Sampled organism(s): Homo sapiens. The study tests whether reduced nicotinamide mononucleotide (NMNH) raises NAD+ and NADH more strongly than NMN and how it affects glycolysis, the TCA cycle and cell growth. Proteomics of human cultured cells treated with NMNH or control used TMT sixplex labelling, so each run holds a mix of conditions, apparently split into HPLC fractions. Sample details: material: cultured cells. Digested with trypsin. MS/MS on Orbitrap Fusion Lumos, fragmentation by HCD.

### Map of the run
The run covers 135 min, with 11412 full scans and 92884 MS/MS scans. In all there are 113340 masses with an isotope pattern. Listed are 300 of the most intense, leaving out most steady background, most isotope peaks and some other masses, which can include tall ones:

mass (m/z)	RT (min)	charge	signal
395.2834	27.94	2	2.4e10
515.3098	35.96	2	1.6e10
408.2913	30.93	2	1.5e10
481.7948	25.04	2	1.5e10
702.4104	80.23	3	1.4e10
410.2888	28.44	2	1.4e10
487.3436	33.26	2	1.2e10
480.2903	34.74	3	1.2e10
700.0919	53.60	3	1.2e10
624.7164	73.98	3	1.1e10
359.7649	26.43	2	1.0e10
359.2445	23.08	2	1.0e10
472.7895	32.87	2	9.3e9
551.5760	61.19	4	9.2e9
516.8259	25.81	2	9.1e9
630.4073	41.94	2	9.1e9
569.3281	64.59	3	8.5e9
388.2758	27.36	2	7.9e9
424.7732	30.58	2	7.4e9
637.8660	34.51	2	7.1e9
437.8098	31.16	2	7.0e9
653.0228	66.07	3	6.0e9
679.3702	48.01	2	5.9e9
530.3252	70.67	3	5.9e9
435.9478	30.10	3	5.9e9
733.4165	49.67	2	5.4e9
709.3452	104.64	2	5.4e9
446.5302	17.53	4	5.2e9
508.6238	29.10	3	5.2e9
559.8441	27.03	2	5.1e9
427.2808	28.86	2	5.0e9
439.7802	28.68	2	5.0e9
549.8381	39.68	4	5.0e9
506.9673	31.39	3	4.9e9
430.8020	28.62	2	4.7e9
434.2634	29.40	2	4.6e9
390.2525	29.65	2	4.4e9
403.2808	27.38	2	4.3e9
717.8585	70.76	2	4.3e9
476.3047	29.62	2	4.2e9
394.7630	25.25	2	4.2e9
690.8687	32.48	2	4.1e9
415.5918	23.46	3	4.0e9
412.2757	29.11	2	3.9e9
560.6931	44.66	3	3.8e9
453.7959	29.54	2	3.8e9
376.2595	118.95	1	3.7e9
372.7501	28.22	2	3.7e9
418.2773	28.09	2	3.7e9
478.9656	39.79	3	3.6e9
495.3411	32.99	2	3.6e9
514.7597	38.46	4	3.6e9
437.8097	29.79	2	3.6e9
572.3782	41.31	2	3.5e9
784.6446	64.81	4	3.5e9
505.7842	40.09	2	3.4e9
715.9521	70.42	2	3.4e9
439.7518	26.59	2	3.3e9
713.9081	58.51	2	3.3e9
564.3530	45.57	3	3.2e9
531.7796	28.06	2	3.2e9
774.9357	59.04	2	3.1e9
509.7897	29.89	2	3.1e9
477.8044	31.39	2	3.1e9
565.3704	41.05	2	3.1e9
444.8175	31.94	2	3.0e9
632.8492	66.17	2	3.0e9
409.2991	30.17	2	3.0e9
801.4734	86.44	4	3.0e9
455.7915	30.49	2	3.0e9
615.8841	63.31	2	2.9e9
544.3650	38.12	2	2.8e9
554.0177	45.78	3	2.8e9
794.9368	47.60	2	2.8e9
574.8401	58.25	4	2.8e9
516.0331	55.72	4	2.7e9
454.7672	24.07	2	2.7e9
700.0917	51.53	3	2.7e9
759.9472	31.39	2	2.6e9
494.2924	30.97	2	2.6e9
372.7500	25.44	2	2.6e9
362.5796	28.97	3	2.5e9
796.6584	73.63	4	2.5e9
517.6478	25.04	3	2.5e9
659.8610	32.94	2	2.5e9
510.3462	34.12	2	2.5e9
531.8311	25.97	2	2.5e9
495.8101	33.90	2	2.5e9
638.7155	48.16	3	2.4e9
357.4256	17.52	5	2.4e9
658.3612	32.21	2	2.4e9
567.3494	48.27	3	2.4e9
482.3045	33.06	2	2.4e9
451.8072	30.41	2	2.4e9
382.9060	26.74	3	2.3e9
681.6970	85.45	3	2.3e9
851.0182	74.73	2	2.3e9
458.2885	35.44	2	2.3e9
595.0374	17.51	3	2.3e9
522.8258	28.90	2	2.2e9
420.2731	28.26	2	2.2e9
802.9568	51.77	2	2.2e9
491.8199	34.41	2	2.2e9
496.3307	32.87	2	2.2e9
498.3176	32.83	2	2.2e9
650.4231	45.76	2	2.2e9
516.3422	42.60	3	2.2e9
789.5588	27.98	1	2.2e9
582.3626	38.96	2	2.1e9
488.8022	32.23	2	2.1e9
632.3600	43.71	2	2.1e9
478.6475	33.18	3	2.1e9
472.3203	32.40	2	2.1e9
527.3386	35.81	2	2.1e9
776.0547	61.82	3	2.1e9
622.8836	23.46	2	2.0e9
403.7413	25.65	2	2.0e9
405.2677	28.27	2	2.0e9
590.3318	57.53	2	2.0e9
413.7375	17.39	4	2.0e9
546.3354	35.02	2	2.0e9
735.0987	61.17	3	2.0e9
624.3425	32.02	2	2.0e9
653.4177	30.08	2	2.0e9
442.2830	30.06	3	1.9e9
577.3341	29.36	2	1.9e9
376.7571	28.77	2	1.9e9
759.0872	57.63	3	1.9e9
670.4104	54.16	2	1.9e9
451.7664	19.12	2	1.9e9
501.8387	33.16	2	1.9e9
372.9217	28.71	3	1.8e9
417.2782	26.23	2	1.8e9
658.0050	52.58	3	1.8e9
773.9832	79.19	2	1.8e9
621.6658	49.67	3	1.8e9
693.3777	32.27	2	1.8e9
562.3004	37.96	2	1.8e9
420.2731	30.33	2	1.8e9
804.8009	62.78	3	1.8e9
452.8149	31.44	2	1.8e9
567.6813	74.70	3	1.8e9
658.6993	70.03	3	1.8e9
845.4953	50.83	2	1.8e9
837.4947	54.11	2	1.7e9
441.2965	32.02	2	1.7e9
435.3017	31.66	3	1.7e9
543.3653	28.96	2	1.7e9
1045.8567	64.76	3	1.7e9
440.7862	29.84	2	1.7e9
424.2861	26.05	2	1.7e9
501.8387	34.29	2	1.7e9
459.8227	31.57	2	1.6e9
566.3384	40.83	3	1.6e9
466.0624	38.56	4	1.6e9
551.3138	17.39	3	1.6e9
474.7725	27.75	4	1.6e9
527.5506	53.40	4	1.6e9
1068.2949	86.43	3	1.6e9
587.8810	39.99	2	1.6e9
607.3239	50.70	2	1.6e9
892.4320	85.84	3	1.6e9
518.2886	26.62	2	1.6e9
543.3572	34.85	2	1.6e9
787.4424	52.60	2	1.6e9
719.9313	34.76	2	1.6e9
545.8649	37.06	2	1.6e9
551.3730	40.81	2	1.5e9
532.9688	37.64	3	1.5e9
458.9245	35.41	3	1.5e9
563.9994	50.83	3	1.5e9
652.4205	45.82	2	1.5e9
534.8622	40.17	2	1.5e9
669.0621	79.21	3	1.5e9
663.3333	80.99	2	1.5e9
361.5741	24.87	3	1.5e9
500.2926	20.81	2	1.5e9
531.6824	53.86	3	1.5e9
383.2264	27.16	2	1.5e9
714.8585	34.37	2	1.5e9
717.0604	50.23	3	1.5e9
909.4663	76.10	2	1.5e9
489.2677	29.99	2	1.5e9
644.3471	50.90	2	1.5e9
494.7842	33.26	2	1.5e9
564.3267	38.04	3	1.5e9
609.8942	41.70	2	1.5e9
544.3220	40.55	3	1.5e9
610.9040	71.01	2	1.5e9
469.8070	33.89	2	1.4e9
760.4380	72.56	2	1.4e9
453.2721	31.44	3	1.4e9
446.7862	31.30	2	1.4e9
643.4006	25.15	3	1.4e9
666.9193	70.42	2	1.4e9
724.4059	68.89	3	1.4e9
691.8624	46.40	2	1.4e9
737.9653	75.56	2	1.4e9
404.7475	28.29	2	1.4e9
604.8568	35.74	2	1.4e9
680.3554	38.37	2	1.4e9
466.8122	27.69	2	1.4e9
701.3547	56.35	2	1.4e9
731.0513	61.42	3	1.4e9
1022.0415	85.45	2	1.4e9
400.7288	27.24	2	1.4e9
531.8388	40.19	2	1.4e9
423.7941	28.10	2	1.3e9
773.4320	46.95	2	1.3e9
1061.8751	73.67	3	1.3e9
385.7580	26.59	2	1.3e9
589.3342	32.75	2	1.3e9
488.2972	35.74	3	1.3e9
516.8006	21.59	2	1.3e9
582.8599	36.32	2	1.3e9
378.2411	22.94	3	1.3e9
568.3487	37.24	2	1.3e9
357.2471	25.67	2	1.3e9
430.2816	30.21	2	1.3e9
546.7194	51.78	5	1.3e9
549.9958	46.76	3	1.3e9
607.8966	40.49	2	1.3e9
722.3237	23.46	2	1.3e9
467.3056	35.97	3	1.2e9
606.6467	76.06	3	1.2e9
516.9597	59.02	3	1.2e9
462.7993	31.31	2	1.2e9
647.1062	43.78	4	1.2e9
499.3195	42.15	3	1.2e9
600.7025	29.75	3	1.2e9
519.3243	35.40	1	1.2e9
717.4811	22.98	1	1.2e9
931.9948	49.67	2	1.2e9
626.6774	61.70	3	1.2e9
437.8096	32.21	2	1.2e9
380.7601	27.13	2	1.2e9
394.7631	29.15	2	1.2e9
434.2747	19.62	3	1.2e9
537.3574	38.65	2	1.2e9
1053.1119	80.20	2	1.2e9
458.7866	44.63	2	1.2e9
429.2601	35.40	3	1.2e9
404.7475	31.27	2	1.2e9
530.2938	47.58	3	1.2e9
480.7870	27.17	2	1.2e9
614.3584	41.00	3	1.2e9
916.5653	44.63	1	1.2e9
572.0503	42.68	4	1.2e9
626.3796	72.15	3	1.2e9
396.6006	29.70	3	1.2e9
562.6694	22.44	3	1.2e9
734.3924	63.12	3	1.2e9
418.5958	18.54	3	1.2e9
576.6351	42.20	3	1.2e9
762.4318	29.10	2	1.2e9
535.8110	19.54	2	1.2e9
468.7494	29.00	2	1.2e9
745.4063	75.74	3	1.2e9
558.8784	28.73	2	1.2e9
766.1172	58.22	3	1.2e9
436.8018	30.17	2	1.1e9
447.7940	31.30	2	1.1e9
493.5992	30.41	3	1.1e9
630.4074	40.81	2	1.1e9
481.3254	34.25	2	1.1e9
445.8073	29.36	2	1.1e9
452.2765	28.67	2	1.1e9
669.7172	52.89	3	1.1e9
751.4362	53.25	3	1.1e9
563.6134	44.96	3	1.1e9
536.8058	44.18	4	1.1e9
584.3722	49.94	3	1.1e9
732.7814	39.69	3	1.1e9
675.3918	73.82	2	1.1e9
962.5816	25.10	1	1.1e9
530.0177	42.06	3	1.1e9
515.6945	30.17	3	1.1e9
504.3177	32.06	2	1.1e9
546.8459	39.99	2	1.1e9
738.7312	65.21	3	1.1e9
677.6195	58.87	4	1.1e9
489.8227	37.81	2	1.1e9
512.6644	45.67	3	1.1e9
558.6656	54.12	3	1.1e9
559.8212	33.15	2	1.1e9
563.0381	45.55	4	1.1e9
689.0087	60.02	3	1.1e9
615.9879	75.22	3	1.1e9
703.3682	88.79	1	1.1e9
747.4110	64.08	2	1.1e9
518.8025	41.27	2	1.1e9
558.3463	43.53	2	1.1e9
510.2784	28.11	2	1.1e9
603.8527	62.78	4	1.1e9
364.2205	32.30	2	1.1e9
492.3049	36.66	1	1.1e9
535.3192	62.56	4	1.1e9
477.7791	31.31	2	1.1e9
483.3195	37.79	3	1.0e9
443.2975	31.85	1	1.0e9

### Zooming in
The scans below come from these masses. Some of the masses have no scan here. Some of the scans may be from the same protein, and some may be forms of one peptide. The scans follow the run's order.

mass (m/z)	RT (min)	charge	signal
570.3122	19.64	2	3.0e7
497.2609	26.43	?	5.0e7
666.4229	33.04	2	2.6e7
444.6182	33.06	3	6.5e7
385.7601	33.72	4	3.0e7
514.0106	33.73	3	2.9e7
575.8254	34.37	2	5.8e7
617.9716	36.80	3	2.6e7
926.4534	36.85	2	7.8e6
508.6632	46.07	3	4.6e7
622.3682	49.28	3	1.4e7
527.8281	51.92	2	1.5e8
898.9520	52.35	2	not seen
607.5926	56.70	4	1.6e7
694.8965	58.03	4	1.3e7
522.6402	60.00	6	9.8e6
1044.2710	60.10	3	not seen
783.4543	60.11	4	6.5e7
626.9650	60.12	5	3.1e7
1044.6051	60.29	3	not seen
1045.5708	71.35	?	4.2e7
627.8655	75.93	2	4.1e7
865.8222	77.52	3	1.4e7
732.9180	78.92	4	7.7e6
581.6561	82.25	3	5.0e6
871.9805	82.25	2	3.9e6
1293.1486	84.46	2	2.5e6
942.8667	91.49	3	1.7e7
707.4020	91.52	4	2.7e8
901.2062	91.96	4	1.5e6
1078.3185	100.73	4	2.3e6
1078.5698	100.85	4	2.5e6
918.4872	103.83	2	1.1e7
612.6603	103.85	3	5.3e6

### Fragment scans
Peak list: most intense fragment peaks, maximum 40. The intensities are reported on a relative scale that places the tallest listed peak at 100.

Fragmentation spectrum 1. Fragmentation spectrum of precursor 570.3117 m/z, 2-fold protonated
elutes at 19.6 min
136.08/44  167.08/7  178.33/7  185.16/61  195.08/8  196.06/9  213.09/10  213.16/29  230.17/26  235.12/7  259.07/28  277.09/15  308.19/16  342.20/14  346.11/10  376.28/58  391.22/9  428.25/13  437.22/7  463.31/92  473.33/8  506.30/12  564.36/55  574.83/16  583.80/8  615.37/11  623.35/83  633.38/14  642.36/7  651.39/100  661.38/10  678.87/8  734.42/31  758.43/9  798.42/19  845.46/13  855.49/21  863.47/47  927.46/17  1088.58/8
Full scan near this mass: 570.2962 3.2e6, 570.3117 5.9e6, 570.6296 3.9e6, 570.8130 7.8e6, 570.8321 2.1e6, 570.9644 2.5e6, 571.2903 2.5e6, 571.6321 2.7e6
Interpretation: IVEM[+15.9949]STSK[+229.1629] - 0.99
Peak identities:
136.08/44(none)  167.08/7(none)  178.33/7(none)  185.16/61(a2)  195.08/8(none)  196.06/9(none)  213.09/10(none)  213.16/29(b2)  230.17/26(intact tag)  235.12/7(none)  259.07/28(int(EM[+15.9949]-H2O))  277.09/15(int(EM[+15.9949]))  308.19/16(none)  342.20/14(b3)  346.11/10(none)  376.28/58(y1)  391.22/9(none)  428.25/13(none)  437.22/7(none)  463.31/92(y2)  473.33/8(none)  506.30/12(none)  564.36/55(y3)  574.83/16(none)  583.80/8(none)  615.37/11(none)  623.35/83(none)  633.38/14(y4-H2O)  642.36/7(none)  651.39/100(y4)  661.38/10(none)  678.87/8(none)  734.42/31(y5-CH4SO)  758.43/9(none)  798.42/19(y5)  845.46/13(none)  855.49/21(none)  863.47/47(y6-CH4SO)  927.46/17(y6)  1088.58/8(none)

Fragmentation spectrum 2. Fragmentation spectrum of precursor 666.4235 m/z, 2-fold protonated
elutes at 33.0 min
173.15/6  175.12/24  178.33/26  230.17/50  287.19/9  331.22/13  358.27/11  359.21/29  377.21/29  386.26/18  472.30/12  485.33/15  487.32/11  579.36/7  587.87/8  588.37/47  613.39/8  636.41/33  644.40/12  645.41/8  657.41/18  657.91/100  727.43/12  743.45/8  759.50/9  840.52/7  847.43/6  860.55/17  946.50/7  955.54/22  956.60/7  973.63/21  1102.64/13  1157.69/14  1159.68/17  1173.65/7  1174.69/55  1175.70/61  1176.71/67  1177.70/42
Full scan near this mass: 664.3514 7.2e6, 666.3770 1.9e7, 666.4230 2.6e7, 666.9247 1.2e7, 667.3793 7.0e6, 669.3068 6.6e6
Interpretation: [+229.1629]-ELTGK[+229.1629]LGR - 0.98
Peak identities:
173.15/6(none)  175.12/24(y1)  178.33/26(none)  230.17/50(intact tag)  287.19/9(none)  331.22/13(a1)  358.27/11(none)  359.21/29(b1)  377.21/29(none)  386.26/18(none)  472.30/12(b2)  485.33/15(none)  487.32/11(y7++)  579.36/7(none)  587.87/8(none)  588.37/47(none)  613.39/8(none)  636.41/33(none)  644.40/12(none)  645.41/8(none)  657.41/18(p-H2O++)  657.91/100(p-NH3++)  727.43/12(none)  743.45/8(none)  759.50/9(y5)  840.52/7(none)  847.43/6(none)  860.55/17(y6)  946.50/7(none)  955.54/22(none)  956.60/7(y7-NH3)  973.63/21(y7)  1102.64/13(none)  1157.69/14(none)  1159.68/17(none)  1173.65/7(none)  1174.69/55(none)  1175.70/61(none)  1176.71/67(none)  1177.70/42(none)
Looks chimeric with: [+229.1629]-GVVQGGLDTTR/2 at m/z 666.38, with y3 at 377.21 | b2 at 386.26 | b3 at 485.33 | b4 at 613.39 | b6 at 727.43 | y8 at 847.43 | b8 at 955.54

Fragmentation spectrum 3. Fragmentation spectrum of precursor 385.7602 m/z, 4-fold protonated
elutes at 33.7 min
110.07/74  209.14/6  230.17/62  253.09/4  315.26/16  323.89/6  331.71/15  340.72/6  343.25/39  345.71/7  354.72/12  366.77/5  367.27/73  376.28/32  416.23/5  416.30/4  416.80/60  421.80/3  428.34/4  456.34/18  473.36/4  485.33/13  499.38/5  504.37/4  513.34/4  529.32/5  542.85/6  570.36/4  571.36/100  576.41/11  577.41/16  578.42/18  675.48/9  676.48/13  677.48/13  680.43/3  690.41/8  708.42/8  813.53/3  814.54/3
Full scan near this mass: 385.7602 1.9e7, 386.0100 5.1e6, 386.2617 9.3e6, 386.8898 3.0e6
Interpretation: [+229.1629]-LIDHVK[+229.1629]K[+229.1629] - 0.99
Peak identities:
110.07/74(immonium H)  209.14/6(none)  230.17/62(intact tag)  253.09/4(int(DH))  315.26/16(a1)  323.89/6(y4+++)  331.71/15(none)  340.72/6(none)  343.25/39(b1)  345.71/7(b4-H2O++)  354.72/12(b4++)  366.77/5(none)  367.27/73(y2++)  376.28/32(y1)  416.23/5(none)  416.30/4(none)  416.80/60(y3++)  421.80/3(none)  428.34/4(a2)  456.34/18(b2)  473.36/4(none)  485.33/13(y4++)  499.38/5(none)  504.37/4(none)  513.34/4(none)  529.32/5(none)  542.85/6(y5++)  570.36/4(none)  571.36/100(b3)  576.41/11(none)  577.41/16(none)  578.42/18(none)  675.48/9(none)  676.48/13(none)  677.48/13(none)  680.43/3(a4)  690.41/8(b4-H2O)  708.42/8(b4)  813.53/3(none)  814.54/3(none)

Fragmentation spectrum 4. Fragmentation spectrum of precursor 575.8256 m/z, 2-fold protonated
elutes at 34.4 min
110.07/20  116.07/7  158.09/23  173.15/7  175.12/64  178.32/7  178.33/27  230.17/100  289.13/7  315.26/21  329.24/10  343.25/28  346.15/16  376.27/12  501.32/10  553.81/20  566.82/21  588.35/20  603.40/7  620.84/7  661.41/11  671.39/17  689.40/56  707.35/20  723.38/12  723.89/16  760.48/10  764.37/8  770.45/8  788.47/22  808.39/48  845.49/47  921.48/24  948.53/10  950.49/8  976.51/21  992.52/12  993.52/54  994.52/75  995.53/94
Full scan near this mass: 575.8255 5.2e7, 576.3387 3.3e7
Interpretation: [+229.1629]-LTGSTVGMR - 0.99
Peak identities:
110.07/20(none)  116.07/7(none)  158.09/23(y1-NH3)  173.15/7(none)  175.12/64(y1)  178.32/7(none)  178.33/27(none)  230.17/100(intact tag)  289.13/7(y2-NH3)  315.26/21(a1)  329.24/10(none)  343.25/28(b1)  346.15/16(y3-NH3)  376.27/12(none)  501.32/10(b3)  553.81/20(none)  566.82/21(p-H2O++)  588.35/20(b4)  603.40/7(none)  620.84/7(none)  661.41/11(a5)  671.39/17(b5-H2O)  689.40/56(b5)  707.35/20(y7)  723.38/12(none)  723.89/16(none)  760.48/10(a6)  764.37/8(none)  770.45/8(b6-H2O)  788.47/22(b6)  808.39/48(y8)  845.49/47(b7)  921.48/24(none)  948.53/10(none)  950.49/8(none)  976.51/21(none)  992.52/12(none)  993.52/54(none)  994.52/75(none)  995.53/94(none)

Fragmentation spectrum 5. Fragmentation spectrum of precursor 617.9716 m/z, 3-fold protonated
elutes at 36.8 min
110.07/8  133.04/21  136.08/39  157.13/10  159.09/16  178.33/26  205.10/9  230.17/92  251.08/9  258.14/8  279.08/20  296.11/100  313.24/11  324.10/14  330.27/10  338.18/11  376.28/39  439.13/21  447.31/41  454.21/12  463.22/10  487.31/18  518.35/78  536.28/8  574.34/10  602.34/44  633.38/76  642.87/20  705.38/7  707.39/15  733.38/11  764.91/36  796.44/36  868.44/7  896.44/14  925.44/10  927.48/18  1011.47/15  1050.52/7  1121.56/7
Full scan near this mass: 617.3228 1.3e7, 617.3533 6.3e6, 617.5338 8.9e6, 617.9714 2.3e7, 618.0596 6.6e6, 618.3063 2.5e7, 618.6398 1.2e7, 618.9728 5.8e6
Interpretation: C[+57.0215]YDEK[+229.1629]MYDAAK[+229.1629] - 0.99
Peak identities:
110.07/8(none)  133.04/21(a1)  136.08/39(immonium Y)  157.13/10(none)  159.09/16(none)  178.33/26(none)  205.10/9(none)  230.17/92(intact tag)  251.08/9(none)  258.14/8(none)  279.08/20(none)  296.11/100(a2)  313.24/11(none)  324.10/14(b2)  330.27/10(none)  338.18/11(none)  376.28/39(y1)  439.13/21(b3)  447.31/41(y2)  454.21/12(b5-H2O++)  463.22/10(b5++)  487.31/18(int(EK[+229.1629]))  518.35/78(y3)  536.28/8(none)  574.34/10(none)  602.34/44(int(DEK[+229.1629]))  633.38/76(y4)  642.87/20(y7++)  705.38/7(none)  707.39/15(y8++)  733.38/11(int(DEK[+229.1629]M))  764.91/36(y9++)  796.44/36(y5)  868.44/7(none)  896.44/14(none)  925.44/10(b5)  927.48/18(y6)  1011.47/15(none)  1050.52/7(none)  1121.56/7(none)

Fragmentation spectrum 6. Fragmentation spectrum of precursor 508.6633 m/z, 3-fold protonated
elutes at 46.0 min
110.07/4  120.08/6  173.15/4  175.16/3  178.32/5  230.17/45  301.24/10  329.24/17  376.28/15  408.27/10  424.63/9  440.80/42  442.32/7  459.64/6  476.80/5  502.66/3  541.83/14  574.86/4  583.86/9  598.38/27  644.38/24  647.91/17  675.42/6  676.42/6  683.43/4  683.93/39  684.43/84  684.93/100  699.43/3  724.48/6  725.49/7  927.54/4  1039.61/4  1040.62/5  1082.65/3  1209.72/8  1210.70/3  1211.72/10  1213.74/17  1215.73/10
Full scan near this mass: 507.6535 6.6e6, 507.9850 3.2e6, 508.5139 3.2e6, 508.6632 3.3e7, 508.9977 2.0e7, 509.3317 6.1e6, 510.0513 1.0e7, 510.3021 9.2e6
Interpretation: [+229.1629]-VISDFK[+229.1629]K[+229.1629] - 0.98
Peak identities:
110.07/4(none)  120.08/6(immonium F)  173.15/4(none)  175.16/3(none)  178.32/5(none)  230.17/45(intact tag)  301.24/10(a1)  329.24/17(b1)  376.28/15(y1)  408.27/10(none)  424.63/9(none)  440.80/42(y3++)  442.32/7(b2)  459.64/6(none)  476.80/5(none)  502.66/3(p-H2O+++)  541.83/14(y5++)  574.86/4(b6++)  583.86/9(none)  598.38/27(y6++)  644.38/24(b4)  647.91/17(none)  675.42/6(none)  676.42/6(none)  683.43/4(none)  683.93/39(none)  684.43/84(none)  684.93/100(none)  699.43/3(none)  724.48/6(none)  725.49/7(none)  927.54/4(none)  1039.61/4(none)  1040.62/5(none)  1082.65/3(none)  1209.72/8(none)  1210.70/3(none)  1211.72/10(none)  1213.74/17(none)  1215.73/10(none)

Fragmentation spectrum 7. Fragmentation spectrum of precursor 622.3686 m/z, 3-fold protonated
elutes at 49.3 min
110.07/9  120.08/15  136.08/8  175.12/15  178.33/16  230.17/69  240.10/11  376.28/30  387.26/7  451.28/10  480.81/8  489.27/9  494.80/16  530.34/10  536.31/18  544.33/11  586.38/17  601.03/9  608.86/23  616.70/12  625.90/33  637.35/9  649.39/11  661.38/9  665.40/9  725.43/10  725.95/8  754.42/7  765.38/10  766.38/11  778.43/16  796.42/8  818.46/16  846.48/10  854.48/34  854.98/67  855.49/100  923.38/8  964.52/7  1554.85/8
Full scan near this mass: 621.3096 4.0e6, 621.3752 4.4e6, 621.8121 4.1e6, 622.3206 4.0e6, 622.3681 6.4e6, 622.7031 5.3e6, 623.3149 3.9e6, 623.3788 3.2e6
Interpretation: [+229.1629]-WK[+229.1629]QSVELC[+57.0215]K[+229.1629] - 0.99
Peak identities:
110.07/9(none)  120.08/15(none)  136.08/8(none)  175.12/15(none)  178.33/16(none)  230.17/69(intact tag)  240.10/11(none)  376.28/30(y1)  387.26/7(b2++)  451.28/10(b3++)  480.81/8(none)  489.27/9(none)  494.80/16(b4++)  530.34/10(none)  536.31/18(y2)  544.33/11(b5++)  586.38/17(none)  601.03/9(none)  608.86/23(b6++)  616.70/12(p-NH3+++)  625.90/33(none)  637.35/9(none)  649.39/11(y3)  661.38/9(none)  665.40/9(b7++)  725.43/10(y8++)  725.95/8(none)  754.42/7(none)  765.38/10(none)  766.38/11(none)  778.43/16(y4)  796.42/8(none)  818.46/16(none)  846.48/10(none)  854.48/34(none)  854.98/67(none)  855.49/100(none)  923.38/8(none)  964.52/7(y6)  1554.85/8(none)

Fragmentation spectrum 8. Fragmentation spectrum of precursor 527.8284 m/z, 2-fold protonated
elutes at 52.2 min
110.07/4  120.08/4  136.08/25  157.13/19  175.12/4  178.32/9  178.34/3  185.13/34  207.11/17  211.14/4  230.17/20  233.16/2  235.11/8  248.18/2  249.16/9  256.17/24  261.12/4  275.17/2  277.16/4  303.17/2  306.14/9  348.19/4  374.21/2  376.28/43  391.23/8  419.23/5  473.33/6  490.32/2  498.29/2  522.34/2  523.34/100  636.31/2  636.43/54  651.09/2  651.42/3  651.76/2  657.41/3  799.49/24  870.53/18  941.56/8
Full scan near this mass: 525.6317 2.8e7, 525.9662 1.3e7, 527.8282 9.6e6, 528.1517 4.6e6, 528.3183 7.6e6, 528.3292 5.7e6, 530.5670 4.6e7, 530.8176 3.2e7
Interpretation: IAAYLFK[+229.1629] - 0.99
Peak identities:
110.07/4(none)  120.08/4(immonium F)  136.08/25(immonium Y)  157.13/19(a2)  175.12/4(none)  178.32/9(none)  178.34/3(none)  185.13/34(b2)  207.11/17(int(AY-CO))  211.14/4(none)  230.17/20(intact tag)  233.16/2(none)  235.11/8(int(AY))  248.18/2(none)  249.16/9(int(YL-CO))  256.17/24(b3)  261.12/4(none)  275.17/2(none)  277.16/4(int(YL))  303.17/2(none)  306.14/9(int(AAY))  348.19/4(int(AYL))  374.21/2(none)  376.28/43(y1)  391.23/8(a4)  419.23/5(b4)  473.33/6(none)  490.32/2(none)  498.29/2(none)  522.34/2(none)  523.34/100(y2)  636.31/2(none)  636.43/54(y3)  651.09/2(none)  651.42/3(none)  651.76/2(none)  657.41/3(none)  799.49/24(y4)  870.53/18(y5)  941.56/8(y6)

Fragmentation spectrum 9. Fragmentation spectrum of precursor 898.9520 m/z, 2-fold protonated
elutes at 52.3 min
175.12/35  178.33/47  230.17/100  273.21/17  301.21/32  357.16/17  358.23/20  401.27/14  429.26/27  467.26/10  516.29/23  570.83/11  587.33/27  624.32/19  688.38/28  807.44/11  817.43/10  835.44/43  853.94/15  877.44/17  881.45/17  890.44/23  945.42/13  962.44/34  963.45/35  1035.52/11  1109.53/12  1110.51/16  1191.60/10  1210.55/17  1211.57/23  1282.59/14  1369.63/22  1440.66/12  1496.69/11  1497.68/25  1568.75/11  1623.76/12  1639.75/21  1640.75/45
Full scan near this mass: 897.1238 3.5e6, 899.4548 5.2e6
Interpretation: [+229.1629]-AGASATFPMQC[+57.0215]SALR - 0.99
Peak identities:
175.12/35(y1)  178.33/47(none)  230.17/100(intact tag)  273.21/17(a1)  301.21/32(b1)  357.16/17(int(PMQ))  358.23/20(b2)  401.27/14(a3)  429.26/27(b3)  467.26/10(none)  516.29/23(b4)  570.83/11(none)  587.33/27(b5)  624.32/19(none)  688.38/28(b6)  807.44/11(a7)  817.43/10(b7-H2O)  835.44/43(b7)  853.94/15(none)  877.44/17(none)  881.45/17(none)  890.44/23(p-NH3++)  945.42/13(y8-NH3)  962.44/34(y8)  963.45/35(y8 M+1)  1035.52/11(none)  1109.53/12(y9)  1110.51/16(none)  1191.60/10(b10)  1210.55/17(y10)  1211.57/23(none)  1282.59/14(none)  1369.63/22(none)  1440.66/12(none)  1496.69/11(y14)  1497.68/25(none)  1568.75/11(none)  1623.76/12(none)  1639.75/21(none)  1640.75/45(none)

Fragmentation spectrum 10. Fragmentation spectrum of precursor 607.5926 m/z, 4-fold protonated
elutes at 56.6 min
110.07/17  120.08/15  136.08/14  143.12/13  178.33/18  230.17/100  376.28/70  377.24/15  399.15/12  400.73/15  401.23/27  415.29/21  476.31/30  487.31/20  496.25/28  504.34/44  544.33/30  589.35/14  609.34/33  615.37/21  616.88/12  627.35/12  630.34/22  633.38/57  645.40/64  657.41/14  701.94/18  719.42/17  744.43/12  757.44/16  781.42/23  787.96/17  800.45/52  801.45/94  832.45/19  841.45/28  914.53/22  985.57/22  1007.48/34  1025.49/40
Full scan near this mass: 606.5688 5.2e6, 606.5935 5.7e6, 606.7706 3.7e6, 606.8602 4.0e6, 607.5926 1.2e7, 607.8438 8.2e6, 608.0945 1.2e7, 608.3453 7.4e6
Interpretation: EDLRLPEGDLGK[+229.1629]EIEQK[+229.1629] - 0.99
Peak identities:
110.07/17(none)  120.08/15(none)  136.08/14(none)  143.12/13(none)  178.33/18(none)  230.17/100(intact tag)  376.28/70(y1)  377.24/15(none)  399.15/12(int(PEGD))  400.73/15(none)  401.23/27(none)  415.29/21(int(GK[+229.1629]))  476.31/30(none)  487.31/20(y2-NH3)  496.25/28(b4-H2O)  504.34/44(y2)  544.33/30(int(GK[+229.1629]E))  589.35/14(none)  609.34/33(b5-H2O)  615.37/21(y3-H2O)  616.88/12(y6++)  627.35/12(b5)  630.34/22(none)  633.38/57(y3)  645.40/64(y7++)  657.41/14(none)  701.94/18(y8++)  719.42/17(none)  744.43/12(none)  757.44/16(none)  781.42/23(none)  787.96/17(y10++)  800.45/52(none)  801.45/94(none)  832.45/19(b13-H2O++)  841.45/28(b13++)  914.53/22(none)  985.57/22(none)  1007.48/34(b9-H2O)  1025.49/40(b9)

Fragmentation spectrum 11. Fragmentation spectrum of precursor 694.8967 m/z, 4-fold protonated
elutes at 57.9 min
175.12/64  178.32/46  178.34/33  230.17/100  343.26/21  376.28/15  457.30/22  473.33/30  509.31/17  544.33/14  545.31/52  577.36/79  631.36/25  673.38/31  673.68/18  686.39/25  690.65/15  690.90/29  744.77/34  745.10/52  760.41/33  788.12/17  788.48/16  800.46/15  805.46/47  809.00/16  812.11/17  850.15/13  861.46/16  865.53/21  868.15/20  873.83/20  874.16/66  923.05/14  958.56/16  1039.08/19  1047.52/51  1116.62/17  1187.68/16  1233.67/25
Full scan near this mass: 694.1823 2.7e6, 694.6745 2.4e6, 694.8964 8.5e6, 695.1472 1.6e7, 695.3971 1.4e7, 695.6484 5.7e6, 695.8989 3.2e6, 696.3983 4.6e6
Interpretation: [+229.1629]-LNSSETADLLK[+229.1629]EK[+229.1629]DEQIR - 0.99
Peak identities:
175.12/64(y1)  178.32/46(none)  178.34/33(none)  230.17/100(intact tag)  343.26/21(b1)  376.28/15(none)  457.30/22(b2)  473.33/30(none)  509.31/17(y6++)  544.33/14(b3)  545.31/52(y4)  577.36/79(y10+++)  631.36/25(b4)  673.38/31(none)  673.68/18(none)  686.39/25(none)  690.65/15(p-NH3++++)  690.90/29(p-NH3++++ M+1)  744.77/34(b14+++)  745.10/52(y15+++)  760.41/33(b5)  788.12/17(none)  788.48/16(none)  800.46/15(none)  805.46/47(none)  809.00/16(y9++)  812.11/17(y17+++)  850.15/13(none)  861.46/16(b6)  865.53/21(y10++)  868.15/20(b17+++)  873.83/20(none)  874.16/66(none)  923.05/14(y11++)  958.56/16(y12++)  1039.08/19(none)  1047.52/51(b8)  1116.62/17(none)  1187.68/16(none)  1233.67/25(none)

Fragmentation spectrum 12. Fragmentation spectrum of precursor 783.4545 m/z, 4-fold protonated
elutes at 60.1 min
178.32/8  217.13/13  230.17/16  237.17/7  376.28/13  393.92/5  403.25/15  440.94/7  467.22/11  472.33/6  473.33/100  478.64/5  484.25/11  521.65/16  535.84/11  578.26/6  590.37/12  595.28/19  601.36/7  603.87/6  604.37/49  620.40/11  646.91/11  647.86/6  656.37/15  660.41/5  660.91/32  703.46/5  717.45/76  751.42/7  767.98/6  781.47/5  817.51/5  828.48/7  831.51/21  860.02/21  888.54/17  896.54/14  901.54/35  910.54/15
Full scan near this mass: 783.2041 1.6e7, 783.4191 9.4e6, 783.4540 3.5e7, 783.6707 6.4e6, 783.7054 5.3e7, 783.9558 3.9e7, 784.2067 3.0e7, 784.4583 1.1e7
Interpretation: [+229.1629]-GQAGGK[+229.1629]LHIIEVGTPPTGNQPFPK[+229.1629] - 0.99
Peak identities:
178.32/8(none)  217.13/13(none)  230.17/16(intact tag)  237.17/7(y2++)  376.28/13(y1)  393.92/5(none)  403.25/15(b8+++)  440.94/7(b9+++)  467.22/11(int(PPTGN))  472.33/6(none)  473.33/100(y2)  478.64/5(b10+++)  484.25/11(none)  521.65/16(b11+++)  535.84/11(b7++)  578.26/6(none)  590.37/12(none)  595.28/19(int(PPTGNQ))  601.36/7(none)  603.87/6(none)  604.37/49(b8++)  620.40/11(y3)  646.91/11(none)  647.86/6(y10-NH3++)  656.37/15(y10++)  660.41/5(none)  660.91/32(b9++)  703.46/5(none)  717.45/76(y4)  751.42/7(none)  767.98/6(none)  781.47/5(none)  817.51/5(none)  828.48/7(y5-NH3)  831.51/21(b12++)  860.02/21(b13++)  888.54/17(none)  896.54/14(none)  901.54/35(b14-H2O++)  910.54/15(b14++)

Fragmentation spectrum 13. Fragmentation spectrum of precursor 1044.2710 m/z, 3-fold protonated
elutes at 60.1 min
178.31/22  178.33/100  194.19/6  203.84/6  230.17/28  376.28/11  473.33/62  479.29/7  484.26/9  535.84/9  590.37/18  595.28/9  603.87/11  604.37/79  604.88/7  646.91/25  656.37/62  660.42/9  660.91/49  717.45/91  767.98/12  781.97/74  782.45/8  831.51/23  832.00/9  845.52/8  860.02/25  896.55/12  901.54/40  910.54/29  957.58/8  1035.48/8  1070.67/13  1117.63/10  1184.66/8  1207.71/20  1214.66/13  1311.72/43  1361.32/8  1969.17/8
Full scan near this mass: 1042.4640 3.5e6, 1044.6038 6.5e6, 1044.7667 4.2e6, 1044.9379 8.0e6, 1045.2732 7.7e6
Same neutral mass as scan 12, at another charge and at about the same time. Recurring here: scan 12's b9++, b12++, b13++, b14++, y1, y2, y4 and y10++.
Interpretation: [+229.1629]-GQAGGK[+229.1629]LHIIEVGTPPTGNQPFPK[+229.1629] - 0.99
Peak identities:
178.31/22(none)  178.33/100(none)  194.19/6(none)  203.84/6(none)  230.17/28(intact tag)  376.28/11(y1)  473.33/62(y2)  479.29/7(b6++)  484.26/9(none)  535.84/9(b7++)  590.37/18(none)  595.28/9(none)  603.87/11(none)  604.37/79(b8++)  604.88/7(none)  646.91/25(none)  656.37/62(y10++)  660.42/9(none)  660.91/49(b9++)  717.45/91(y4)  767.98/12(none)  781.97/74(b11++)  782.45/8(none)  831.51/23(b12++)  832.00/9(none)  845.52/8(y5)  860.02/25(b13++)  896.55/12(none)  901.54/40(b14-H2O++)  910.54/29(b14++)  957.58/8(b6)  1035.48/8(none)  1070.67/13(b7)  1117.63/10(y8)  1184.66/8(none)  1207.71/20(b8)  1214.66/13(y9)  1311.72/43(y10)  1361.32/8(none)  1969.17/8(none)

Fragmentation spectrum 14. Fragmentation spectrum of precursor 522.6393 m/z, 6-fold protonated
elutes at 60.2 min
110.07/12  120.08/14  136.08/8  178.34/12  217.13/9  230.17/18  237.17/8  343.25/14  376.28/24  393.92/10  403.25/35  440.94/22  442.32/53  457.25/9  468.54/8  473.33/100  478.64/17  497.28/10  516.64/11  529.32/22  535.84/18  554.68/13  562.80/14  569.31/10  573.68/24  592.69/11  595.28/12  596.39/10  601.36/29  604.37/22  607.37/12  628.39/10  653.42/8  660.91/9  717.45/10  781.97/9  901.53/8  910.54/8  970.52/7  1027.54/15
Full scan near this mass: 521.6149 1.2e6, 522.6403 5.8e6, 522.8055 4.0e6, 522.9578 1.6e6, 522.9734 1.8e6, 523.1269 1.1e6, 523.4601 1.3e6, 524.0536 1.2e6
The same neutral mass as scan 13, in a different charge state and at about the same time. Recurring here: that scan's b7++, b8++, b9++, b11++, b14++, y1, y2 and y4.
Interpretation: [+229.1629]-GQAGGK[+229.1629]LHIIEVGTPPTGNQPFPK[+229.1629] - 0.90
Peak identities:
110.07/12(immonium H)  120.08/14(immonium F)  136.08/8(none)  178.34/12(none)  217.13/9(none)  230.17/18(intact tag)  237.17/8(y2++)  343.25/14(none)  376.28/24(y1)  393.92/10(none)  403.25/35(b8+++)  440.94/22(b9+++)  442.32/53(none)  457.25/9(none)  468.54/8(none)  473.33/100(y2)  478.64/17(b10+++)  497.28/10(none)  516.64/11(none)  529.32/22(none)  535.84/18(b7++)  554.68/13(b12+++)  562.80/14(none)  569.31/10(none)  573.68/24(b13+++)  592.69/11(none)  595.28/12(int(PPTGNQ))  596.39/10(none)  601.36/29(none)  604.37/22(b8++)  607.37/12(b14+++)  628.39/10(none)  653.42/8(none)  660.91/9(b9++)  717.45/10(y4)  781.97/9(b11++)  901.53/8(none)  910.54/8(b14++)  970.52/7(none)  1027.54/15(none)

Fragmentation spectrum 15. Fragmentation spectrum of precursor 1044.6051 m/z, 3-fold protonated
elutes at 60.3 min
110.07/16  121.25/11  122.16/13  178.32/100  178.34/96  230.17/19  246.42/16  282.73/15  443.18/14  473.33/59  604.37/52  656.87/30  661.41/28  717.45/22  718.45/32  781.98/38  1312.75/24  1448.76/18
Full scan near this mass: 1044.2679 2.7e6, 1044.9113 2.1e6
Interpretation: [+229.1629]-GQAGGK[+229.1629]LHIIEVGTPPTGNQPFPK[+229.1629] selected as M+1 - 0.60
Peak identities:
110.07/16(immonium H)  121.25/11(none)  122.16/13(none)  178.32/100(none)  178.34/96(none)  230.17/19(intact tag)  246.42/16(none)  282.73/15(none)  443.18/14(none)  473.33/59(y2)  604.37/52(b8++)  656.87/30(none)  661.41/28(none)  717.45/22(y4)  718.45/32(y4 M+1)  781.98/38(b11++)  1312.75/24(none)  1448.76/18(none)

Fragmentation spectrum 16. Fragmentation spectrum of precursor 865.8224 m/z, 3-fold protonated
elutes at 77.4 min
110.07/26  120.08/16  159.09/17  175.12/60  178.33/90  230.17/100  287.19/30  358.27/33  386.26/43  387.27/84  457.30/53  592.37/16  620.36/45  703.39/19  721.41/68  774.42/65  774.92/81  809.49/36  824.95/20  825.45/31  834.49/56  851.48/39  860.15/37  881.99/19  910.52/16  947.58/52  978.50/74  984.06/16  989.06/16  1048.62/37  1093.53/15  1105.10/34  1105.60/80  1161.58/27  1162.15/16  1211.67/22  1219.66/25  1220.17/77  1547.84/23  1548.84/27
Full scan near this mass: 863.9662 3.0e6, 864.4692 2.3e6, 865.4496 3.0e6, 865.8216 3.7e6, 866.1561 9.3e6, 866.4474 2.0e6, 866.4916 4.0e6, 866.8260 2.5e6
Interpretation: [+229.1629]-GVAYTLLTPK[+229.1629]DSNFAGDLVR - 0.99
Peak identities:
110.07/26(none)  120.08/16(immonium F)  159.09/17(none)  175.12/60(y1)  178.33/90(none)  230.17/100(intact tag)  287.19/30(b1)  358.27/33(a2)  386.26/43(b2)  387.27/84(y3)  457.30/53(b3)  592.37/16(a4)  620.36/45(b4)  703.39/19(b5-H2O)  721.41/68(b5)  774.42/65(y12++)  774.92/81(y12++ M+1)  809.49/36(b11++)  824.95/20(y13++)  825.45/31(y13++ M+1)  834.49/56(b6)  851.48/39(none)  860.15/37(p-NH3+++)  881.99/19(none)  910.52/16(none)  947.58/52(b7)  978.50/74(y9)  984.06/16(none)  989.06/16(none)  1048.62/37(b8)  1093.53/15(y10)  1105.10/34(b17++)  1105.60/80(y18++)  1161.58/27(none)  1162.15/16(none)  1211.67/22(none)  1219.66/25(none)  1220.17/77(none)  1547.84/23(y12)  1548.84/27(y12 M+1)

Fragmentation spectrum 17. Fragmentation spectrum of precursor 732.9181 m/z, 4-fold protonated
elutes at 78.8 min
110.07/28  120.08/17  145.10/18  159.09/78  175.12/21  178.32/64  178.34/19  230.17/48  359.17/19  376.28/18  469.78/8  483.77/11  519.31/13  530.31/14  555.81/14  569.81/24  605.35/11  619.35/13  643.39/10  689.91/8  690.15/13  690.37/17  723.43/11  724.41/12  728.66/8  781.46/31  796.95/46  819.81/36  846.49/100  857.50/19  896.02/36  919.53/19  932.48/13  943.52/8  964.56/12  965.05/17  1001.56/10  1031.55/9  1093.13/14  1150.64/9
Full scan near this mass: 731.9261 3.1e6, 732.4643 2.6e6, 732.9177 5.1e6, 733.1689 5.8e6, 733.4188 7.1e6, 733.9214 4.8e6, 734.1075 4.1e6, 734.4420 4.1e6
Interpretation: not identified

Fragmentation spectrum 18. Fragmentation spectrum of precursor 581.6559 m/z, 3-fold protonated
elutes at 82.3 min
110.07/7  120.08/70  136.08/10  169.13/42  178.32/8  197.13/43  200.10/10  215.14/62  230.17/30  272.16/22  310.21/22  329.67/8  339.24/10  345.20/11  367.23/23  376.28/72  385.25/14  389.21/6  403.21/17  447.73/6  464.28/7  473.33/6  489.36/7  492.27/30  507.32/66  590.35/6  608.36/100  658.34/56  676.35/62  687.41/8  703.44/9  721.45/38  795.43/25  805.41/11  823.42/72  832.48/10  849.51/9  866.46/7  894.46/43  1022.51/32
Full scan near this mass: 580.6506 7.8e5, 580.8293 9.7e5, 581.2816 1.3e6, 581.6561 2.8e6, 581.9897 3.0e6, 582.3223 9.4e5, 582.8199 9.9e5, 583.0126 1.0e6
Interpretation: [+229.1629]-DFPSFAQLTMK[+229.1629] - 0.99
Peak identities:
110.07/7(none)  120.08/70(immonium F)  136.08/10(none)  169.13/42(none)  178.32/8(none)  197.13/43(int(LT-H2O))  200.10/10(int(AQ))  215.14/62(int(LT))  230.17/30(intact tag)  272.16/22(none)  310.21/22(none)  329.67/8(none)  339.24/10(none)  345.20/11(b1)  367.23/23(none)  376.28/72(y1)  385.25/14(none)  389.21/6(none)  403.21/17(none)  447.73/6(none)  464.28/7(a2)  473.33/6(none)  489.36/7(none)  492.27/30(b2)  507.32/66(y2)  590.35/6(y3-H2O)  608.36/100(y3)  658.34/56(b4-H2O)  676.35/62(b4)  687.41/8(none)  703.44/9(y4-H2O)  721.45/38(y4)  795.43/25(a5)  805.41/11(b5-H2O)  823.42/72(b5)  832.48/10(y5-NH3)  849.51/9(y5)  866.46/7(a6)  894.46/43(b6)  1022.51/32(b7)

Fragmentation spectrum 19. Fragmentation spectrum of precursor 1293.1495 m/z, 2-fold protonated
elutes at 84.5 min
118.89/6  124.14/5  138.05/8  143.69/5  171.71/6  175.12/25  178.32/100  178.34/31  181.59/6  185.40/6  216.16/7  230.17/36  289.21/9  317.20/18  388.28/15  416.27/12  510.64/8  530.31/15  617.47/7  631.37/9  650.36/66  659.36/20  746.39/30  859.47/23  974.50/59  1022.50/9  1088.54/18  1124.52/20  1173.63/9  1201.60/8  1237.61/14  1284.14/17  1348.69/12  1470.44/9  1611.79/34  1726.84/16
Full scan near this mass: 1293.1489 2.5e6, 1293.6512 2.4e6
Interpretation: [+229.1629]-SVNESLN[+0.9840]NLFITEEDYQALR - 0.99
Peak identities:
118.89/6(none)  124.14/5(none)  138.05/8(none)  143.69/5(none)  171.71/6(none)  175.12/25(y1)  178.32/100(none)  178.34/31(none)  181.59/6(none)  185.40/6(none)  216.16/7(none)  230.17/36(intact tag)  289.21/9(a1)  317.20/18(b1)  388.28/15(a2)  416.27/12(b2)  510.64/8(none)  530.31/15(b3)  617.47/7(none)  631.37/9(none)  650.36/66(y5)  659.36/20(b4)  746.39/30(b5)  859.47/23(b6)  974.50/59(b7)  1022.50/9(none)  1088.54/18(b8)  1124.52/20(y9)  1173.63/9(none)  1201.60/8(none)  1237.61/14(y10)  1284.14/17(p-H2O++)  1348.69/12(b10)  1470.44/9(none)  1611.79/34(y13)  1726.84/16(y14)

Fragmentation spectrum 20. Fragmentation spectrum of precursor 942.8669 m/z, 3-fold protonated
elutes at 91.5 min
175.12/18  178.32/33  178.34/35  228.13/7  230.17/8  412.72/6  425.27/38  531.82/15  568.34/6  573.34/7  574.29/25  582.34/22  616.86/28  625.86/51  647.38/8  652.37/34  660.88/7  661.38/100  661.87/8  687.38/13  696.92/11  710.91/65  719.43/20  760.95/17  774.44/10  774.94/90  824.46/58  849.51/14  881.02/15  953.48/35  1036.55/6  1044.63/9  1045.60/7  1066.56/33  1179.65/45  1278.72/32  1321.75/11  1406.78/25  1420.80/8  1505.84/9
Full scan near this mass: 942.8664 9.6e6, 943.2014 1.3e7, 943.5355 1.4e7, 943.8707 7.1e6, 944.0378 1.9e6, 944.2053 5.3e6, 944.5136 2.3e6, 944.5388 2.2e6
Interpretation: [+229.1629]-K[+229.1629]FDVNTSAVQVLIEHIGNLDR - 0.99
Peak identities:
175.12/18(y1)  178.32/33(none)  178.34/35(none)  228.13/7(int(VQ))  230.17/8(intact tag)  412.72/6(y7++)  425.27/38(b3++)  531.82/15(b5++)  568.34/6(none)  573.34/7(b6-H2O++)  574.29/25(y5)  582.34/22(b6++)  616.86/28(b7-H2O++)  625.86/51(b7++)  647.38/8(none)  652.37/34(b8-H2O++)  660.88/7(none)  661.38/100(b8++)  661.87/8(none)  687.38/13(y6)  696.92/11(none)  710.91/65(b9++)  719.43/20(none)  760.95/17(none)  774.44/10(none)  774.94/90(b10++)  824.46/58(none)  849.51/14(none)  881.02/15(b12++)  953.48/35(y8)  1036.55/6(none)  1044.63/9(b5-H2O)  1045.60/7(b5-NH3)  1066.56/33(y9)  1179.65/45(y10)  1278.72/32(y11)  1321.75/11(b8)  1406.78/25(y12)  1420.80/8(none)  1505.84/9(y13)

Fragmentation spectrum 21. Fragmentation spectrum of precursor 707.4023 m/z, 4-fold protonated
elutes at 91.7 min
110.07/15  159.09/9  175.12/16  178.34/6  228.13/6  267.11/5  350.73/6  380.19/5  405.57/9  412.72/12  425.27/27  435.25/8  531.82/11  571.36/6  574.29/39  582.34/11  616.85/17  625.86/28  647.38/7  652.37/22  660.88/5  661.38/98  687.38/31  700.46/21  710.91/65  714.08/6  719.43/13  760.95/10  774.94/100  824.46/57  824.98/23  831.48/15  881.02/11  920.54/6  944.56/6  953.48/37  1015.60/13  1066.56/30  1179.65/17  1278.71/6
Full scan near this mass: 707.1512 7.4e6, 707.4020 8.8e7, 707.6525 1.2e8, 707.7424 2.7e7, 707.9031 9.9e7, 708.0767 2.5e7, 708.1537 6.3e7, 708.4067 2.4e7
The same neutral mass as scan 20, at another charge and at about the same time. The peaks in common include that scan's y1, y5, y6, y7++, y8, y9, y10 and y11.
Interpretation: [+229.1629]-K[+229.1629]FDVNTSAVQVLIEHIGNLDR - 0.99
Peak identities:
110.07/15(immonium H)  159.09/9(none)  175.12/16(y1)  178.34/6(none)  228.13/6(int(VQ))  267.11/5(int(EH))  350.73/6(none)  380.19/5(int(IEH))  405.57/9(none)  412.72/12(y7++)  425.27/27(b3++)  435.25/8(none)  531.82/11(b5++)  571.36/6(none)  574.29/39(y5)  582.34/11(b6++)  616.85/17(b7-H2O++)  625.86/28(b7++)  647.38/7(none)  652.37/22(b8-H2O++)  660.88/5(none)  661.38/98(b8++)  687.38/31(y6)  700.46/21(none)  710.91/65(b9++)  714.08/6(b15+++)  719.43/13(none)  760.95/10(none)  774.94/100(b10++)  824.46/57(none)  824.98/23(none)  831.48/15(none)  881.02/11(b12++)  920.54/6(none)  944.56/6(none)  953.48/37(y8)  1015.60/13(none)  1066.56/30(y9)  1179.65/17(y10)  1278.71/6(y11)

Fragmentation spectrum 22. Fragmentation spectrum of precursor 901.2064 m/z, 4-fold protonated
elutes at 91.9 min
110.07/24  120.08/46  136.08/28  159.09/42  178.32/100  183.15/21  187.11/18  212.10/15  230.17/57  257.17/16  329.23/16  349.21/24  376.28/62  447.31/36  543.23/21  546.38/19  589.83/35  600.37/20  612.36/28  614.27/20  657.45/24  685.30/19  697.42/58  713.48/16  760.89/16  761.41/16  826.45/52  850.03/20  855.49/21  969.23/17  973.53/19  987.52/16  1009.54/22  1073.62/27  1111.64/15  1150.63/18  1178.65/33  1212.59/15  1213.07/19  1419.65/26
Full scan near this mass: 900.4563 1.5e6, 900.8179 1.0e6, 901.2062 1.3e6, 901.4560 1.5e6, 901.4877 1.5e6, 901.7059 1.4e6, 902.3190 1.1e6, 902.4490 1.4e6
Interpretation: [+229.1629]-LGPDVDFSEDDPLEATVHWAPPTWPSHK[+229.1629] - 0.90
Peak identities:
110.07/24(immonium H)  120.08/46(immonium F)  136.08/28(none)  159.09/42(immonium W)  178.32/100(none)  183.15/21(none)  187.11/18(none)  212.10/15(none)  230.17/57(intact tag)  257.17/16(y2++)  329.23/16(none)  349.21/24(y4++)  376.28/62(y1)  447.31/36(none)  543.23/21(none)  546.38/19(none)  589.83/35(y8++)  600.37/20(y3)  612.36/28(b4)  614.27/20(none)  657.45/24(none)  685.30/19(none)  697.42/58(y4)  713.48/16(none)  760.89/16(none)  761.41/16(none)  826.45/52(b6)  850.03/20(none)  855.49/21(none)  969.23/17(none)  973.53/19(none)  987.52/16(none)  1009.54/22(none)  1073.62/27(none)  1111.64/15(none)  1150.63/18(none)  1178.65/33(y8)  1212.59/15(none)  1213.07/19(none)  1419.65/26(b11)

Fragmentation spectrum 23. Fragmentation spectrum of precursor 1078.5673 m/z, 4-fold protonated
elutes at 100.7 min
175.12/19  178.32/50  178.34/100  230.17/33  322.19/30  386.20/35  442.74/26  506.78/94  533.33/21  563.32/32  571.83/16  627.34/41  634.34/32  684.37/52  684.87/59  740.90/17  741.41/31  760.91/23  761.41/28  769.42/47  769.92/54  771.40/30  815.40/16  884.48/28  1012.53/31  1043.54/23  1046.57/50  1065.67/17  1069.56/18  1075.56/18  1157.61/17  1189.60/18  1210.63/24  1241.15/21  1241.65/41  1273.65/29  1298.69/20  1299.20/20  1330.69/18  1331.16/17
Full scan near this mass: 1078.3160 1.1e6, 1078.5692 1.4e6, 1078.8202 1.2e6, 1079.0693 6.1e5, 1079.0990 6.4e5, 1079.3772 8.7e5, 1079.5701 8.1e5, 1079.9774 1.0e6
Interpretation: [+229.1629]-FQEHLQLQNLGINPANIGFSTLTM[+15.9949]ESDK[+229.1629]FIC[+57.0215]IR selected as M+2 - 0.45; alternatively [+229.1629]-FQEHLQLQNLGINPAN[+0.9840]IGFSTLTM[+15.9949]ESDK[+229.1629]FIC[+57.0215]IR selected as M+1 - 0.40
Deamidation and a 13C precursor both add about 1 Da.
Peak identities for the first candidate:
175.12/19(y1)  178.32/50(none)  178.34/100(none)  230.17/33(intact tag)  322.19/30(none)  386.20/35(b4++)  442.74/26(b5++)  506.78/94(b6++)  533.33/21(y6++)  563.32/32(b7++)  571.83/16(none)  627.34/41(b8++)  634.34/32(b3)  684.37/52(b9++)  684.87/59(b9++ M+1)  740.90/17(b10++)  741.41/31(none)  760.91/23(b11-NH3++)  761.41/28(b11-NH3++ M+1)  769.42/47(b11++)  769.92/54(b11++ M+1)  771.40/30(b4)  815.40/16(none)  884.48/28(b5)  1012.53/31(b6)  1043.54/23(y16-CH4SO++)  1046.57/50(none)  1065.67/17(none)  1069.56/18(none)  1075.56/18(y16++)  1157.61/17(none)  1189.60/18(none)  1210.63/24(none)  1241.15/21(none)  1241.65/41(none)  1273.65/29(none)  1298.69/20(none)  1299.20/20(none)  1330.69/18(none)  1331.16/17(none)

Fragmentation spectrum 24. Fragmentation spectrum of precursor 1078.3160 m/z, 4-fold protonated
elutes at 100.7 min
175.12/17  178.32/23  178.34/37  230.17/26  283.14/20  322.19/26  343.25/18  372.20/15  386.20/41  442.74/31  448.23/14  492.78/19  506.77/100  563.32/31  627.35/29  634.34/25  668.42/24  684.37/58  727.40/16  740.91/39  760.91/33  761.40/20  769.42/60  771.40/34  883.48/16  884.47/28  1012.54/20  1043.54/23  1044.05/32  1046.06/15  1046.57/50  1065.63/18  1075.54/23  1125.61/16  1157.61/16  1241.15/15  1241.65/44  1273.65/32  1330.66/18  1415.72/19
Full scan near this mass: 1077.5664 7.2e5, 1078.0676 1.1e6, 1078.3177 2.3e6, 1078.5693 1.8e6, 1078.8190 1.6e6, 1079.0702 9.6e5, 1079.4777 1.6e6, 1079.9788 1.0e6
Interpretation: [+229.1629]-FQEHLQLQNLGIN[+0.9840]PANIGFSTLTM[+15.9949]ESDK[+229.1629]FIC[+57.0215]IR - 0.60; alternatively [+229.1629]-FQEHLQLQNLGINPAN[+0.9840]IGFSTLTM[+15.9949]ESDK[+229.1629]FIC[+57.0215]IR - 0.20
The site of the modification is ambiguous.
Peak identities for the first candidate:
175.12/17(y1)  178.32/23(none)  178.34/37(none)  230.17/26(intact tag)  283.14/20(int(PAN))  322.19/26(none)  343.25/18(none)  372.20/15(none)  386.20/41(b4++)  442.74/31(b5++)  448.23/14(y3)  492.78/19(none)  506.77/100(b6++)  563.32/31(b7++)  627.35/29(b8++)  634.34/25(b3)  668.42/24(none)  684.37/58(b9++)  727.40/16(none)  740.91/39(b10++)  760.91/33(b11-NH3++)  761.40/20(none)  769.42/60(b11++)  771.40/34(b4)  883.48/16(b13++)  884.47/28(b5)  1012.54/20(b6)  1043.54/23(y16-CH4SO++)  1044.05/32(none)  1046.06/15(none)  1046.57/50(none)  1065.63/18(none)  1075.54/23(y16++)  1125.61/16(b7)  1157.61/16(none)  1241.15/15(none)  1241.65/44(none)  1273.65/32(none)  1330.66/18(y21++)  1415.72/19(y23++)

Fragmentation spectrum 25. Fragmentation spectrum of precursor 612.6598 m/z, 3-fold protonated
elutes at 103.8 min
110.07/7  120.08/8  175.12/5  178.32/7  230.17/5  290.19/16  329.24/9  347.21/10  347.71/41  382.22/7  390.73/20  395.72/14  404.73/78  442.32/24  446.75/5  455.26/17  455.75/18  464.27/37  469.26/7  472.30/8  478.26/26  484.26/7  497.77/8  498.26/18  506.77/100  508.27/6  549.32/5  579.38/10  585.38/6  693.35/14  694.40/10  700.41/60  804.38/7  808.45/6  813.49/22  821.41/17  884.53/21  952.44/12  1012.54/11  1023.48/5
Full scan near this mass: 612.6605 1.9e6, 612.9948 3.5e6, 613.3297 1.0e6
Interpretation: [+229.1629]-ELLDLAMQNAWFR - 0.99
Peak identities:
110.07/7(none)  120.08/8(immonium F)  175.12/5(y1)  178.32/7(none)  230.17/5(intact tag)  290.19/16(none)  329.24/9(none)  347.21/10(none)  347.71/41(none)  382.22/7(none)  390.73/20(none)  395.72/14(none)  404.73/78(none)  442.32/24(none)  446.75/5(none)  455.26/17(none)  455.75/18(none)  464.27/37(none)  469.26/7(none)  472.30/8(b2)  478.26/26(none)  484.26/7(none)  497.77/8(none)  498.26/18(none)  506.77/100(none)  508.27/6(y3)  549.32/5(none)  579.38/10(none)  585.38/6(b3)  693.35/14(y5)  694.40/10(none)  700.41/60(b4)  804.38/7(y6-NH3)  808.45/6(none)  813.49/22(b5)  821.41/17(y6)  884.53/21(b6)  952.44/12(y7)  1012.54/11(none)  1023.48/5(y8)

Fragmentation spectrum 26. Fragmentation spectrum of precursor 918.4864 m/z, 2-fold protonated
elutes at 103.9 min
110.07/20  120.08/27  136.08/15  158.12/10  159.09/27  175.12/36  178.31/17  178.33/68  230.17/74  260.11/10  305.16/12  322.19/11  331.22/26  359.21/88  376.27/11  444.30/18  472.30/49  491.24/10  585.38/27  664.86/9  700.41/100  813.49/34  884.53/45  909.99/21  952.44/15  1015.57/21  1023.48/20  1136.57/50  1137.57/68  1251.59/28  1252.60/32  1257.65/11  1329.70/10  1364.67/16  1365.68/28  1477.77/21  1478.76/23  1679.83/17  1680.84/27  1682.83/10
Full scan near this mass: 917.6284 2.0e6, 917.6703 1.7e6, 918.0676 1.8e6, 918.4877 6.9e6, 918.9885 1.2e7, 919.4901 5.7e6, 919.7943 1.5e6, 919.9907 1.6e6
The same neutral mass as scan 25, in a different charge state and at about the same time. Shared peaks include that scan's b2, b3, b4, b5, b6, y1, y7 and y8.
Interpretation: [+229.1629]-ELLDLAMQNAWFR - 0.99
Peak identities:
110.07/20(none)  120.08/27(immonium F)  136.08/15(none)  158.12/10(none)  159.09/27(immonium W)  175.12/36(y1)  178.31/17(none)  178.33/68(none)  230.17/74(intact tag)  260.11/10(int(MQ))  305.16/12(y2-NH3)  322.19/11(y2)  331.22/26(a1)  359.21/88(b1)  376.27/11(none)  444.30/18(a2)  472.30/49(b2)  491.24/10(y3-NH3)  585.38/27(b3)  664.86/9(none)  700.41/100(b4)  813.49/34(b5)  884.53/45(b6)  909.99/21(p-NH3++)  952.44/15(y7)  1015.57/21(b7)  1023.48/20(y8)  1136.57/50(y9)  1137.57/68(y9 M+1)  1251.59/28(y10)  1252.60/32(y10 M+1)  1257.65/11(b9)  1329.70/10(none)  1364.67/16(y11)  1365.68/28(none)  1477.77/21(y12)  1478.76/23(none)  1679.83/17(none)  1680.84/27(none)  1682.83/10(none)

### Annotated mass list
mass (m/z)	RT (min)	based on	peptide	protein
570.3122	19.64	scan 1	IVEM[+15.9949]STSK[+229.1629]	EIF5A (or a close relative)
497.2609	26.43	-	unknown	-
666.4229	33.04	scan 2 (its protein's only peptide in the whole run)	[+229.1629]-ELTGK[+229.1629]LGR	NPTXR (rests on one peptide)
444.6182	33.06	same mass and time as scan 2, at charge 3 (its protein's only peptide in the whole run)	[+229.1629]-ELTGK[+229.1629]LGR	NPTXR (rests on one peptide)
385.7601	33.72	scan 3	[+229.1629]-LIDHVK[+229.1629]K[+229.1629]	DDX42
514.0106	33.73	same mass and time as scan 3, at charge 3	[+229.1629]-LIDHVK[+229.1629]K[+229.1629]	DDX42
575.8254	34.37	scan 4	[+229.1629]-LTGSTVGMR	MVD
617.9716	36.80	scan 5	C[+57.0215]YDEK[+229.1629]MYDAAK[+229.1629]	CLTC
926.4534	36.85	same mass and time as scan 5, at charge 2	C[+57.0215]YDEK[+229.1629]MYDAAK[+229.1629]	CLTC
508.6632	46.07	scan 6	[+229.1629]-VISDFK[+229.1629]K[+229.1629]	DDX42
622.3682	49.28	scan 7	[+229.1629]-WK[+229.1629]QSVELC[+57.0215]K[+229.1629]	CLTC
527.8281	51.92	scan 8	IAAYLFK[+229.1629]	CLTC
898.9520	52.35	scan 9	[+229.1629]-AGASATFPMQC[+57.0215]SALR	EIF5A (or a close relative)
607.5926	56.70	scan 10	EDLRLPEGDLGK[+229.1629]EIEQK[+229.1629]	EIF5A (or a close relative)
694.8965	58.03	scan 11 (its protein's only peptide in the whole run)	[+229.1629]-LNSSETADLLK[+229.1629]EK[+229.1629]DEQIR	TMF1 (rests on one peptide)
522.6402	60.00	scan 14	[+229.1629]-GQAGGK[+229.1629]LHIIEVGTPPTGNQPFPK[+229.1629]	CLTC
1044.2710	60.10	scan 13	[+229.1629]-GQAGGK[+229.1629]LHIIEVGTPPTGNQPFPK[+229.1629]	CLTC
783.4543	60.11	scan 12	[+229.1629]-GQAGGK[+229.1629]LHIIEVGTPPTGNQPFPK[+229.1629]	CLTC
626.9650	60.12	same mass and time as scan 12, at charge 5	[+229.1629]-GQAGGK[+229.1629]LHIIEVGTPPTGNQPFPK[+229.1629]	CLTC
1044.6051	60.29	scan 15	[+229.1629]-GQAGGK[+229.1629]LHIIEVGTPPTGNQPFPK[+229.1629] selected as M+1 (uncertain)	CLTC, if the peptide is right
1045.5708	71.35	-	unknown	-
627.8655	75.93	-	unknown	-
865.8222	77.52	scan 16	[+229.1629]-GVAYTLLTPK[+229.1629]DSNFAGDLVR	DDX42
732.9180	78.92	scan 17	unknown	-
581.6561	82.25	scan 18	[+229.1629]-DFPSFAQLTMK[+229.1629]	MVD
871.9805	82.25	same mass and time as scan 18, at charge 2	[+229.1629]-DFPSFAQLTMK[+229.1629]	MVD
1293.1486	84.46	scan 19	[+229.1629]-SVNESLN[+0.9840]NLFITEEDYQALR	CLTC
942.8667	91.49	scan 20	[+229.1629]-K[+229.1629]FDVNTSAVQVLIEHIGNLDR	CLTC
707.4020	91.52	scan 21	[+229.1629]-K[+229.1629]FDVNTSAVQVLIEHIGNLDR	CLTC
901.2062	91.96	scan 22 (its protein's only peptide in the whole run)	[+229.1629]-LGPDVDFSEDDPLEATVHWAPPTWPSHK[+229.1629]	IL27RA (rests on one peptide)
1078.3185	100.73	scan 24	[+229.1629]-FQEHLQLQNLGIN[+0.9840]PANIGFSTLTM[+15.9949]ESDK[+229.1629]FIC[+57.0215]IR (site uncertain)	CLTC
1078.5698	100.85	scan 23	[+229.1629]-FQEHLQLQNLGINPANIGFSTLTM[+15.9949]ESDK[+229.1629]FIC[+57.0215]IR selected as M+2 (uncertain)	CLTC
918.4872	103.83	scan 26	[+229.1629]-ELLDLAMQNAWFR	DDX42
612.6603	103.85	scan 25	[+229.1629]-ELLDLAMQNAWFR	DDX42

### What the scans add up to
- Scans 1, 9 and 10: 3 peptides of Eukaryotic translation initiation factor 5A-1 (EIF5A, P63241). These scans cover residues 12-26, 40-47 and 110-126 of its 154 residues. Each could also come from a close relative.
- Scans 3, 6, 16, 25 and 26: 4 peptides of ATP-dependent RNA helicase DDX42 (DDX42, Q86XP3). These scans cover residues 387-393, 540-546, 596-615 and 627-639 of its 938 residues.
- Scans 4 and 18: 2 peptides of Diphosphomevalonate decarboxylase (MVD, P53602). These scans cover residues 208-216 and 248-258 of its 400 residues.
- Scans 5, 7, 8, 12, 13, 14, 19, 20, 21, 23 and 24: 7 peptides of Clathrin heavy chain 1 (CLTC, Q00610). These scans cover residues 9-41, 222-245, 1074-1094, 1205-1215, 1462-1481, 1510-1516 and 1521-1529 of its 1675 residues. Scan 15 may belong here too.